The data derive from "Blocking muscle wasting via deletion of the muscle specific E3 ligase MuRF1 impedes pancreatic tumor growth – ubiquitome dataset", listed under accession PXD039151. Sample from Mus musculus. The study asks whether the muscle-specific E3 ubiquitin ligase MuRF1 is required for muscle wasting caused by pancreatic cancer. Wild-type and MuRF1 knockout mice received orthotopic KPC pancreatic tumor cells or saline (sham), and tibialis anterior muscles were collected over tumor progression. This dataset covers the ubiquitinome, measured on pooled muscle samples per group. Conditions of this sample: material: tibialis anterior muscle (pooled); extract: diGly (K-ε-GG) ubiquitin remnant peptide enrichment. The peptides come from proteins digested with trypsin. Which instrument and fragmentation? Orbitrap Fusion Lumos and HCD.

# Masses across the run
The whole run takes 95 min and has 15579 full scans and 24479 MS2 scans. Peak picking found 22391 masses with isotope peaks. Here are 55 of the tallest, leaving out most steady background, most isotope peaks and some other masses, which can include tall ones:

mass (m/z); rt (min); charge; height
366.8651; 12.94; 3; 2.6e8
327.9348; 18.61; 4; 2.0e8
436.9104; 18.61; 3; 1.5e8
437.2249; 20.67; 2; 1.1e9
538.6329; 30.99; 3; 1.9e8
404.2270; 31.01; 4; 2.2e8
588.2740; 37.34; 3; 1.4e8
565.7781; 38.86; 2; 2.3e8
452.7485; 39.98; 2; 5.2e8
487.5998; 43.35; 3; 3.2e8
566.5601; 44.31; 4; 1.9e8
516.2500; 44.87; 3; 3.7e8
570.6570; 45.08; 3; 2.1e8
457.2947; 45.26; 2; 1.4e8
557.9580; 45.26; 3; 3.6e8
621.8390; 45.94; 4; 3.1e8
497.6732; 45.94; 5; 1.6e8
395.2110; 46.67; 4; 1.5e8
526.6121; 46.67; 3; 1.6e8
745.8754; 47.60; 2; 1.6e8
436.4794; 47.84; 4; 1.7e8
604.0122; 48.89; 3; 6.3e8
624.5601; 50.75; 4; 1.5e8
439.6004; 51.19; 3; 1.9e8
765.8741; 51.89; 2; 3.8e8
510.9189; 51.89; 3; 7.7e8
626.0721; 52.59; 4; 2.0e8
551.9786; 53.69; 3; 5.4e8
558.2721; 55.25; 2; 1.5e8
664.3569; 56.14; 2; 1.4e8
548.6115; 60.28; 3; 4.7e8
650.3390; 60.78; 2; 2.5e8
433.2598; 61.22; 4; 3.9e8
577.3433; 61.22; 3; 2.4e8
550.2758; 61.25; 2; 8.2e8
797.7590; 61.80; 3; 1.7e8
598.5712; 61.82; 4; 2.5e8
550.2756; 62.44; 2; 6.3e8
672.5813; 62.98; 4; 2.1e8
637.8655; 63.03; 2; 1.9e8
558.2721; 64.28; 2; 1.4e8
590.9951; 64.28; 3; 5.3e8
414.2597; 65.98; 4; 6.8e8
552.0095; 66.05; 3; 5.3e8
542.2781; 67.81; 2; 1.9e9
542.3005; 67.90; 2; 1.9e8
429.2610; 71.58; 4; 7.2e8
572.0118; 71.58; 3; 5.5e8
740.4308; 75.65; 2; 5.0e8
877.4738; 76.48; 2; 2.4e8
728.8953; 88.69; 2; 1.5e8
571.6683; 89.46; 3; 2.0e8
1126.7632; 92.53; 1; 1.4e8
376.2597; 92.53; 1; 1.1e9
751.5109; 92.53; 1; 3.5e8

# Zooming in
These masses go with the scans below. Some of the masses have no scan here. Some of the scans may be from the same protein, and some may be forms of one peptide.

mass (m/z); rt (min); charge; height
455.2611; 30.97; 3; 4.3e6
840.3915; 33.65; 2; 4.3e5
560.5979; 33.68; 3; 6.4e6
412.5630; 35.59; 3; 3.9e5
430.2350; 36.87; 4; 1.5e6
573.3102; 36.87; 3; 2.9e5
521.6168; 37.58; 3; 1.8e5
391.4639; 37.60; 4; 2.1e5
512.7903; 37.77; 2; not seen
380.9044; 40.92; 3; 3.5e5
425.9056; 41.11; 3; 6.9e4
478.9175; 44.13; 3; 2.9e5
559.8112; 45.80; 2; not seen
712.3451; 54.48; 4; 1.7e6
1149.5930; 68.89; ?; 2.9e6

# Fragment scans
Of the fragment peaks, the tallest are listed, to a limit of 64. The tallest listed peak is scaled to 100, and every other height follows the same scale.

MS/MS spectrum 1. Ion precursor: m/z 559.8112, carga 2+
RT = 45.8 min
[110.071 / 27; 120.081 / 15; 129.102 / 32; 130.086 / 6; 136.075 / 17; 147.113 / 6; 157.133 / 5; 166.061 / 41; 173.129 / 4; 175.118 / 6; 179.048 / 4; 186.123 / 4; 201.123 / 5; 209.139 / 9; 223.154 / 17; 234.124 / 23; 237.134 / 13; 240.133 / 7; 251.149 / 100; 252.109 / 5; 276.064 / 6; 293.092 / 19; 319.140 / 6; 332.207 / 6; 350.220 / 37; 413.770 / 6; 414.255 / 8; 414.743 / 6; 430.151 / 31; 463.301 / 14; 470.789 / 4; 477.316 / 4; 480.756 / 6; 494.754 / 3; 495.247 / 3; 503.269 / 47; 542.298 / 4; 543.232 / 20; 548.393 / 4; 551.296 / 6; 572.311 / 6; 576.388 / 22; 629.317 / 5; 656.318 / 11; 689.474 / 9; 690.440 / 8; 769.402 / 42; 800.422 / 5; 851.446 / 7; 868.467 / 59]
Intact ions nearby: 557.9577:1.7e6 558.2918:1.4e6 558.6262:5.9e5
Matched peaks: 179.048 y(1) +C(cam); 293.092 y(2) +N; 430.151 y(3) +H; 543.232 y(4) +L; 656.318 y(5) +I; 769.402 y(6) +L; 868.467 y(7) +V; 503.269 y(8)^2 +H; 251.149 b(2) +IH; 350.220 b(3) +V; 463.301 b(4) +L; 576.388 b(5) +I; 689.474 b(6) +L; 413.770 b(7)^2 +H; 470.789 b(8)^2 +N; 276.064 y(2)-NH3; 851.446 y(7)-NH3; 494.754 y(8)-NH3^2; 332.207 b(3)-H2O; 223.154 a(2); 548.393 a(5); 551.296 parent-NH3^2; 209.139 int HV-CO; 237.134 int HV; 252.109 int HN; 477.316 int LILH; 110.071 H immonium
Possible identities:
1. IHVLILHNC(cam) | 0.99

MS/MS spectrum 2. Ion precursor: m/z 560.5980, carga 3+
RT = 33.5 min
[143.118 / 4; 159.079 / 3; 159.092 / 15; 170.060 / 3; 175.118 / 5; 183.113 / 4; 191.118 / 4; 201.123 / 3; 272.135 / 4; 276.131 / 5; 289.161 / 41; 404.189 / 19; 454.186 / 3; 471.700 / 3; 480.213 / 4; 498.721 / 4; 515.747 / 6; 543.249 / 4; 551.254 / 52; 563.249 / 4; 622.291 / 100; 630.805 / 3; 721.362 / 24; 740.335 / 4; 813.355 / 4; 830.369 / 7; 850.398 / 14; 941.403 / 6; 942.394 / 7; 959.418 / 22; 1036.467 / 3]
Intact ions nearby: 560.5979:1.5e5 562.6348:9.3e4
Matched peaks: 175.118 y(1) +R; 289.161 y(2) +N; 404.189 y(3) +D; 551.254 y(4) +F; 276.131 y(4)^2; 622.291 y(5) +A; 721.362 y(6) +V; 850.398 y(7) +E; 1036.467 y(9) +GE; 830.369 b(6); 959.418 b(7) +E; 480.213 b(7)^2; 272.135 y(2)-NH3; 813.355 b(6)-NH3; 941.403 b(7)-H2O; 942.394 b(7)-NH3; 471.700 b(7)-NH3^2; 543.249 int K(gg)NGE; 159.092 W immonium
Possible identities:
1. WTK(gg)NGEEVAFDNR | 0.99

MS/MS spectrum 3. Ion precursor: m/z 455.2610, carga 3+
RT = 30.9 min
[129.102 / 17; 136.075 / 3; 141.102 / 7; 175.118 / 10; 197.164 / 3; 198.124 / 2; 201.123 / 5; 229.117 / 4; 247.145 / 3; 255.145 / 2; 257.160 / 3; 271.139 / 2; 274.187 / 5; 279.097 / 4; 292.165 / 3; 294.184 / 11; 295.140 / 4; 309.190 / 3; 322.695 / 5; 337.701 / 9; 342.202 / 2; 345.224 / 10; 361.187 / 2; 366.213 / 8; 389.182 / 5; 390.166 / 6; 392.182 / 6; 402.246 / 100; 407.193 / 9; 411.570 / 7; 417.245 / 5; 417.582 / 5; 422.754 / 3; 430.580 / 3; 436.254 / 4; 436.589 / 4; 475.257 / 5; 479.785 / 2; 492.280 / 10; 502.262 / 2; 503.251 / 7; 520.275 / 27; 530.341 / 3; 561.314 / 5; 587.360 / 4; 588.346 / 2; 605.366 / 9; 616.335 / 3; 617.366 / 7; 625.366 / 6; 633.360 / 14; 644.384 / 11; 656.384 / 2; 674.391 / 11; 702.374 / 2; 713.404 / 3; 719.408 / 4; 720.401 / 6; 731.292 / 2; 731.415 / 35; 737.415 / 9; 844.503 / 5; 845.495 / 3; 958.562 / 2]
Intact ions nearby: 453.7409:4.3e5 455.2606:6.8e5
Matched peaks: 175.118 y(1) +R; 274.187 y(2) +V; 345.224 y(3) +A; 402.246 y(4) +G; 644.384 y(5) +K(gg); 322.695 y(5)^2; 731.415 y(6) +S; 366.213 y(6)^2; 844.503 y(7) +I; 422.754 y(7)^2; 292.165 b(2) +KY; 407.193 b(3) +D; 520.275 b(4) +I; 633.360 b(5) +I; 257.160 y(2)-NH3; 713.404 y(6)-H2O; 389.182 b(3)-H2O; 390.166 b(3)-NH3; 502.262 b(4)-H2O; 503.251 b(4)-NH3; 616.335 b(5)-NH3; 492.280 a(4); 605.366 a(5); 201.123 int IS; 229.117 int DI; 279.097 int YD; 342.202 int DII; 392.182 int YDI; 136.075 Y immonium
Possible identities:
1. KYDIISK(gg)GAVR | 0.99

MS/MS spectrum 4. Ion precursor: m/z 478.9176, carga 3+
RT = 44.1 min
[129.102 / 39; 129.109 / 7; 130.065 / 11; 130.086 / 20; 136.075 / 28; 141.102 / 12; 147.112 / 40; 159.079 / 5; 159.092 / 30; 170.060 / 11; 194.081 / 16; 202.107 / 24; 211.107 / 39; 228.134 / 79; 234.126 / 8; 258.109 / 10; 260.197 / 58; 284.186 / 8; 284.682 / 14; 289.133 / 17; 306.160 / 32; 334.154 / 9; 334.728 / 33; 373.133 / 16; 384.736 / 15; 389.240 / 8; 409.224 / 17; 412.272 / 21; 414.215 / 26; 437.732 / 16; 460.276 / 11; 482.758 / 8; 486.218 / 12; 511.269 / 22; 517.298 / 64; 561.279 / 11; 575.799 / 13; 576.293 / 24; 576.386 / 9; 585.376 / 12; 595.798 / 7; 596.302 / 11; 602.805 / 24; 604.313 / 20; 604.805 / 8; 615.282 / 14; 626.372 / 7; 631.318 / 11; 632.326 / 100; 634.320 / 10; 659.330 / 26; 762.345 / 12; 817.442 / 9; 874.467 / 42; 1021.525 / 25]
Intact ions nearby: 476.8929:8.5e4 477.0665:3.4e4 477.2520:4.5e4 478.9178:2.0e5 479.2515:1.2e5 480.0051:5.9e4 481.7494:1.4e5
Matched peaks: 147.112 y(1) +K; 260.197 y(2) +I; 389.240 y(3) +E; 460.276 y(4) +A; 517.298 y(5) +G; 632.326 y(6) +D; 874.467 y(7) +K(gg); 437.732 y(7)^2; 1021.525 y(8) +F; 511.269 y(8)^2; 604.313 y(9)^2 +W; 228.134 b(2) +VQ; 414.215 b(3) +W; 561.279 b(4) +F; 129.102 y(1)-H2O; 130.086 y(1)-NH3; 595.798 y(9)-NH3^2; 659.330 y(10)-H2O^2; 211.107 b(2)-NH3; 258.109 int GAE; 306.160 int WF-CO; 334.154 int WF; 373.133 int DGAE; 576.293 int WFK(gg); 159.092 W immonium
Possible identities:
1. VQWFK(gg)DGAEIK | 0.99

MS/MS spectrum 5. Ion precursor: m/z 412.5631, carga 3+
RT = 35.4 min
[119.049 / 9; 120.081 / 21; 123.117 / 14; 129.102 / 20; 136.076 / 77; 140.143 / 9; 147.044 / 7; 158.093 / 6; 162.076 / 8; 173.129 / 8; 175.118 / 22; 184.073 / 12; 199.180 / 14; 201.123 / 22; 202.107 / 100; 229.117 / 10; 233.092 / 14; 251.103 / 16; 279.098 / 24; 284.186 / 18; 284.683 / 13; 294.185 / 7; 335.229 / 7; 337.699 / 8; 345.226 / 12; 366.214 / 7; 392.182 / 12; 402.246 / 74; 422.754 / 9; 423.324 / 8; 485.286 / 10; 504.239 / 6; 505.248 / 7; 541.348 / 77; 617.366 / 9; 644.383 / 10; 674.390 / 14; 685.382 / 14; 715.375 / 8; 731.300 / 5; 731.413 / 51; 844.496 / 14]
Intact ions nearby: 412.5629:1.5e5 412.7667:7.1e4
Relative to scan 3, this peptide measures about 128.09 Da lighter. The peaks in common include that scan's y(1), y(3), y(4), y(5), y(6), y(6)^2, y(7) and y(7)^2. Moved by the same mass: that scan's b(3) to 279.098 (b(2) here), b(4) to 392.182 (b(3) here).
Matched peaks: 175.118 y(1) +R; 345.226 y(3) +AV; 402.246 y(4) +G; 644.383 y(5) +K(gg); 731.413 y(6) +S; 366.214 y(6)^2; 844.496 y(7) +I; 422.754 y(7)^2; 279.098 b(2) +YD; 392.182 b(3) +I; 158.093 y(1)-NH3; 251.103 a(2); 173.129 int IS-CO; 201.123 int IS; 229.117 int DI; 136.076 Y immonium
Possible identities:
1. YDIISK(gg)GAVR | 0.99

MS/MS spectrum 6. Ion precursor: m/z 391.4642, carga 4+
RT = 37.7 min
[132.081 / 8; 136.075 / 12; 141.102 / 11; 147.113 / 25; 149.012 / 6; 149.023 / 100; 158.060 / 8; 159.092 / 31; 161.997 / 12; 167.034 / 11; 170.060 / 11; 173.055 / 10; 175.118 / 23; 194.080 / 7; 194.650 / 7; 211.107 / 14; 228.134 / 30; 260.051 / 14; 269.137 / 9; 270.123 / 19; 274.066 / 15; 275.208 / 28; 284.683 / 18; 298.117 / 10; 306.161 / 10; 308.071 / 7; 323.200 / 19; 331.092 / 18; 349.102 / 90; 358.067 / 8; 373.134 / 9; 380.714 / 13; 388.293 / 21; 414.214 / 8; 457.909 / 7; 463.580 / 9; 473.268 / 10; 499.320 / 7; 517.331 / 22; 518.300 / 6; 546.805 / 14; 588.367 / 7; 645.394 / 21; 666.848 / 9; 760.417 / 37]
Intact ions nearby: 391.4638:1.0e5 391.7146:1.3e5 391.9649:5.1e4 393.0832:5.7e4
Compared with scan 4, this peptide measures about 128.10 Da heavier. The peaks in common include that scan's b(2), b(3) and y(1). Moved by the same mass: scan 4's y(2) to 388.293 (y(3) here), y(3) to 517.331 (y(4) here), y(4) to 588.367 (y(5) here), y(5) to 645.394 (y(6) here), y(6) to 760.417 (y(7) here).
Matched peaks: 147.113 y(1) +K; 275.208 y(2) +K; 388.293 y(3) +I; 194.650 y(3)^2; 517.331 y(4) +E; 588.367 y(5) +A; 645.394 y(6) +G; 323.200 y(6)^2; 760.417 y(7) +D; 380.714 y(7)^2; 228.134 b(2) +VQ; 414.214 b(3) +W; 499.320 y(4)-H2O; 211.107 b(2)-NH3; 373.134 int DGAE; 159.092 W immonium
Possible identities:
1. VQWFK(gg)DGAEIKK | 0.99

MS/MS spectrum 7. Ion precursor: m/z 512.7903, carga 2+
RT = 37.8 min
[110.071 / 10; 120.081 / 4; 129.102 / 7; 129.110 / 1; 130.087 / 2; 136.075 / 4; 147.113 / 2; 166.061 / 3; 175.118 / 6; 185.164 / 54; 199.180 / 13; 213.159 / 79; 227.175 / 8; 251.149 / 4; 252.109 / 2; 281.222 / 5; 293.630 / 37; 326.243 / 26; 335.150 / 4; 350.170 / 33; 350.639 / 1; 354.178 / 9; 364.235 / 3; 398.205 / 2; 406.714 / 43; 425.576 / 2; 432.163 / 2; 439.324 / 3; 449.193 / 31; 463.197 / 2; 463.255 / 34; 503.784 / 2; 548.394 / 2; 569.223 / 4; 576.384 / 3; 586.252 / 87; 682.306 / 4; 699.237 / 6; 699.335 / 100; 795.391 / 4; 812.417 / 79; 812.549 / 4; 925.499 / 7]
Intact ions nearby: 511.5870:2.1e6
Matched peaks: 175.118 y(1) +R; 335.150 y(2) +C(cam); 449.193 y(3) +N; 586.252 y(4) +H; 293.630 y(4)^2; 699.335 y(5) +L; 350.170 y(5)^2; 812.417 y(6) +I; 406.714 y(6)^2; 925.499 y(7) +L; 463.255 y(7)^2; 213.159 b(2) +VL; 326.243 b(3) +I; 439.324 b(4) +L; 576.384 b(5) +H; 432.163 y(3)-NH3; 569.223 y(4)-NH3; 682.306 y(5)-NH3; 795.391 y(6)-NH3; 398.205 y(6)-NH3^2; 185.164 a(2); 548.394 a(5); 503.784 parent-H2O^2; 199.180 int LI-CO; 227.175 int LI; 251.149 int LH; 252.109 int HN; 364.235 int ILH; 110.071 H immonium
Possible identities:
1. VLILHNC(cam)R | 0.99

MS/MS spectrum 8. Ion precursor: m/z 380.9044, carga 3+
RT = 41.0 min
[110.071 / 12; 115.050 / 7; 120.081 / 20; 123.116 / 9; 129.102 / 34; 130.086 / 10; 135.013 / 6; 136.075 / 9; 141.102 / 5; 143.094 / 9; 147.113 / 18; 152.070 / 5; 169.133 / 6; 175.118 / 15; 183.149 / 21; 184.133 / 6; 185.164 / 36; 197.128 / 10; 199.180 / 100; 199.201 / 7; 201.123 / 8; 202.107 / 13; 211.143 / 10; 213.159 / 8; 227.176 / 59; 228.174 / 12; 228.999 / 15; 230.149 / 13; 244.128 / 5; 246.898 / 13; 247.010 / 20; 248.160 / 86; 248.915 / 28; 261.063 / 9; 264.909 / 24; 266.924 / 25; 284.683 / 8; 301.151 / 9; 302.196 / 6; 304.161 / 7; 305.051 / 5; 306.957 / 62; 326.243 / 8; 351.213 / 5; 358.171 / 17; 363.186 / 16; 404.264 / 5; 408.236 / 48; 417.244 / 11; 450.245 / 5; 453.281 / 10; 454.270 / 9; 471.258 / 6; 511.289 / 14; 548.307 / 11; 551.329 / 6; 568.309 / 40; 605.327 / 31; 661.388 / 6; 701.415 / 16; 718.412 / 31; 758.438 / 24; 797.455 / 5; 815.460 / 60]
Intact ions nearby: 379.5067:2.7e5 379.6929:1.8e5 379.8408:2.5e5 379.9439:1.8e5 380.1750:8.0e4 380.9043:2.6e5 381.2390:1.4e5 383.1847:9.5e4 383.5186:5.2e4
Matched peaks: 147.113 y(1) +K; 248.160 y(2) +T; 363.186 y(3) +D; 605.327 y(4) +K(gg); 718.412 y(5) +L; 815.460 y(6) +P; 408.236 y(6)^2; 227.176 b(2) +II; 326.243 b(3) +V; 129.102 y(1)-H2O; 130.086 y(1)-NH3; 230.149 y(2)-H2O; 797.455 y(6)-H2O; 199.180 a(2); 169.133 int VP-CO; 183.149 int PL-CO; 185.164 int IV-CO; 197.128 int VP; 211.143 int PL; 213.159 int IV; 358.171 int K(gg)D; 453.281 int PLK(gg); 471.258 int LK(gg)D; 568.309 int PLK(gg)D
Possible identities:
1. IIVPLK(gg)DTK | 0.99

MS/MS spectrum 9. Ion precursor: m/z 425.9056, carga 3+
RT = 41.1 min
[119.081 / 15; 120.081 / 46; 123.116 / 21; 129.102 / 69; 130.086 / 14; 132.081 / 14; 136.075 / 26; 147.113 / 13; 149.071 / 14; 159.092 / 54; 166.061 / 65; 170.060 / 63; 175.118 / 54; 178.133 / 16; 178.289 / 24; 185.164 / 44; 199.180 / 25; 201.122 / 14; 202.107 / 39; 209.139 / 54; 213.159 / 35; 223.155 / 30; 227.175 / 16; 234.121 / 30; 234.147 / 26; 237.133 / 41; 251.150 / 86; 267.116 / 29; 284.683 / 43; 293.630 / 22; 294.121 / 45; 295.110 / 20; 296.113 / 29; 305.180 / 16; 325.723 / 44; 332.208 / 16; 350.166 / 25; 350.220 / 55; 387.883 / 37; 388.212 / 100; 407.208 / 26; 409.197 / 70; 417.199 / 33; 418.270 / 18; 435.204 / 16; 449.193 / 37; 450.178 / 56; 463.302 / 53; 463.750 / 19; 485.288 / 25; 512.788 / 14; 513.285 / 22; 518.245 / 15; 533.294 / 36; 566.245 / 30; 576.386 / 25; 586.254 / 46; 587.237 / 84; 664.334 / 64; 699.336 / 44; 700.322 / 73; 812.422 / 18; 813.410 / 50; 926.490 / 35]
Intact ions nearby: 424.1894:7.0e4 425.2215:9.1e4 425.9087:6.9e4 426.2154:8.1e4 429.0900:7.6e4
Against scan 1, this peptide measures about 157.09 Da heavier. Recurring here: scan 1's b(2), b(3), b(4) and b(5). Moved by the same mass: that scan's y(2) to 450.178 (y(3) here), y(3) to 587.237 (y(4) here), y(4) to 700.322 (y(5) here), y(5) to 813.410 (y(6) here), y(6) to 926.490 (y(7) here).
Matched peaks: 175.118 y(1) +R; 450.178 y(3) +N(deam)C(cam); 587.237 y(4) +H; 294.121 y(4)^2; 700.322 y(5) +L; 813.410 y(6) +I; 407.208 y(6)^2; 926.490 y(7) +L; 463.750 y(7)^2; 513.285 y(8)^2 +V; 388.212 y(9)^3 +H; 251.150 b(2) +IH; 350.220 b(3) +V; 463.302 b(4) +L; 576.386 b(5) +I; 332.208 b(3)-H2O; 223.155 a(2)
Possible identities:
1. IHVLILHN(deam)C(cam)R | 0.80

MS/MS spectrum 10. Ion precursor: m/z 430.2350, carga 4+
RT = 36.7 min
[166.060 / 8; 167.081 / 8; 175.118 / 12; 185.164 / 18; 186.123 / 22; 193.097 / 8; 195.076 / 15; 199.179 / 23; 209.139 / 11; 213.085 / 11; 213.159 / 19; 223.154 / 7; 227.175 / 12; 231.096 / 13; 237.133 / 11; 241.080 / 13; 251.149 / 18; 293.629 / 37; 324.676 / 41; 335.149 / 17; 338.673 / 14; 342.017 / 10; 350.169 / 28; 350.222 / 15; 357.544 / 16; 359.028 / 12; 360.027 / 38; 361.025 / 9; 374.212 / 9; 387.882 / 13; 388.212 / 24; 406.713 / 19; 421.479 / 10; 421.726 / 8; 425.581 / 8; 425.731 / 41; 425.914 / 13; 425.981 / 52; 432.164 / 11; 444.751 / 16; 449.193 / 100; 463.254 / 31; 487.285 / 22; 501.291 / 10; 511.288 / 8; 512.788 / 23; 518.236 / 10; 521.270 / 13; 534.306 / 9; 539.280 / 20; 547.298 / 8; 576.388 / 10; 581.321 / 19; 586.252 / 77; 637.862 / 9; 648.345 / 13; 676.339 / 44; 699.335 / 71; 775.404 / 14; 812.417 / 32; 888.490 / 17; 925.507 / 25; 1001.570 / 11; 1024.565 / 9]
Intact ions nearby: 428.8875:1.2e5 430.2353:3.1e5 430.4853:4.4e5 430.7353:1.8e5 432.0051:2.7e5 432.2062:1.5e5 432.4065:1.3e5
Compared with scan 7, this peptide measures about 693.34 Da heavier. The peaks in common include scan 7's y(4), y(4)^2, y(5), y(5)^2, y(6), y(6)^2, y(7) and y(7)^2.
Matched peaks: 175.118 y(1) +R; 335.149 y(2) +C(cam); 449.193 y(3) +N; 586.252 y(4) +H; 293.629 y(4)^2; 699.335 y(5) +L; 350.169 y(5)^2; 812.417 y(6) +I; 406.713 y(6)^2; 925.507 y(7) +L; 463.254 y(7)^2; 1024.565 y(8) +V; 512.788 y(8)^2; 581.321 y(9)^2 +H; 387.882 y(9)^3; 637.862 y(10)^2 +I; 425.581 y(10)^3; 487.285 y(12)^3 +GK; 432.164 y(3)-NH3; 241.080 b(2)-H2O; 539.280 b(5)-H2O; 676.339 b(6)-H2O; 338.673 b(6)-H2O^2; 775.404 b(7)-H2O; 388.212 b(7)-H2O^2; 888.490 b(8)-H2O; 444.751 b(8)-H2O^2; 1001.570 b(9)-H2O; 501.291 b(9)-H2O^2; 231.096 a(2); 425.731 parent-H2O^4; 425.981 parent-NH3^4; 185.164 int VL-CO; 186.123 int GK; 199.179 int LI-CO; 209.139 int HV-CO; 213.159 int VL; 223.154 int IH-CO; 227.175 int LI; 237.133 int HV; 251.149 int IH; 425.914 y(10)^3+i
Possible identities:
1. EEGKIHVLILHNC(cam)R | 0.99

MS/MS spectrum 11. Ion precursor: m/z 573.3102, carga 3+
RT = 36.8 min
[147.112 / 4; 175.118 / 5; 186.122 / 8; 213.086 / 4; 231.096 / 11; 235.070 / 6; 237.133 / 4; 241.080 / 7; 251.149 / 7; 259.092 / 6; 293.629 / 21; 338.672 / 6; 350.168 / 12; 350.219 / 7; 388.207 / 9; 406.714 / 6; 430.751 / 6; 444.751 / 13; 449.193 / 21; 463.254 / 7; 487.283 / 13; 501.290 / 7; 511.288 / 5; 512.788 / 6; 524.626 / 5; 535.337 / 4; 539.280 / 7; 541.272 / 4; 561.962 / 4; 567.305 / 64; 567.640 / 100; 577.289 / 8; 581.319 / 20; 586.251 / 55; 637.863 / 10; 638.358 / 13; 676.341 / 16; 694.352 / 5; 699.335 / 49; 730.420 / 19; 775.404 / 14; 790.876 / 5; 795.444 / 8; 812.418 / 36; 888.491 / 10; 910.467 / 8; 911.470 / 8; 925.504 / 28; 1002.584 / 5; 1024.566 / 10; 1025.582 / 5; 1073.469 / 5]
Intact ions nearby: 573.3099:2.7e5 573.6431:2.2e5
Same neutral mass as scan 10, at another charge and at about the same time. Shared peaks include that scan's y(6)^2, y(7), y(7)^2, y(8), y(8)^2, y(9)^2, y(10)^2 and y(12)^3.
Matched peaks: 175.118 y(1) +R; 449.193 y(3) +NC(cam); 586.251 y(4) +H; 293.629 y(4)^2; 699.335 y(5) +L; 350.168 y(5)^2; 812.418 y(6) +I; 406.714 y(6)^2; 925.504 y(7) +L; 463.254 y(7)^2; 1024.566 y(8) +V; 512.788 y(8)^2; 581.319 y(9)^2 +H; 637.863 y(10)^2 +I; 730.420 y(12)^2 +GK; 487.283 y(12)^3; 259.092 b(2) +EE; 694.352 b(6); 241.080 b(2)-H2O; 539.280 b(5)-H2O; 676.341 b(6)-H2O; 338.672 b(6)-H2O^2; 775.404 b(7)-H2O; 388.207 b(7)-H2O^2; 888.491 b(8)-H2O; 444.751 b(8)-H2O^2; 501.290 b(9)-H2O^2; 231.096 a(2); 567.305 parent-H2O^3; 567.640 parent-NH3^3; 186.122 int GK; 237.133 int HV; 251.149 int IH; 350.219 int IHV
Possible identities:
1. EEGKIHVLILHNC(cam)R | 0.99

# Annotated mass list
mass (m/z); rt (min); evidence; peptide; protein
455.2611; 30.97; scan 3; KYDIISK(gg)GAVR; Ttn
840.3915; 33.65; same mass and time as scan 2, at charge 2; WTK(gg)NGEEVAFDNR; Ttn
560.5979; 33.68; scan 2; WTK(gg)NGEEVAFDNR; Ttn
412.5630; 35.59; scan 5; YDIISK(gg)GAVR; Ttn
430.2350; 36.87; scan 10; EEGKIHVLILHNC(cam)R; Ttn
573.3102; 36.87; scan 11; EEGKIHVLILHNC(cam)R; Ttn
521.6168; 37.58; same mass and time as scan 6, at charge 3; VQWFK(gg)DGAEIKK; Ttn
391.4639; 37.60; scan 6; VQWFK(gg)DGAEIKK; Ttn
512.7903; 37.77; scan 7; VLILHNC(cam)R; Ttn
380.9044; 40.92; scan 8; IIVPLK(gg)DTK; Ttn
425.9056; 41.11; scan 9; IHVLILHN(deam)C(cam)R (uncertain); Ttn, if the peptide is right
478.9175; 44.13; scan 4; VQWFK(gg)DGAEIK; Ttn
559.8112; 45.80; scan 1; IHVLILHNC(cam); Ttn
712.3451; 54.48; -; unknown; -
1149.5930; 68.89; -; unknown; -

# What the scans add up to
- Scans 1, 2, 3, 4, 5, 6, 7, 8, 10 and 11: 9 peptides of Titin (Ttn, A2ASS6). These scans cover residues 13945-13958, 14193-14204, 14207-14217, 14431-14439 and 14555-14567 of its 35213 residues. Scan 9 may belong here too.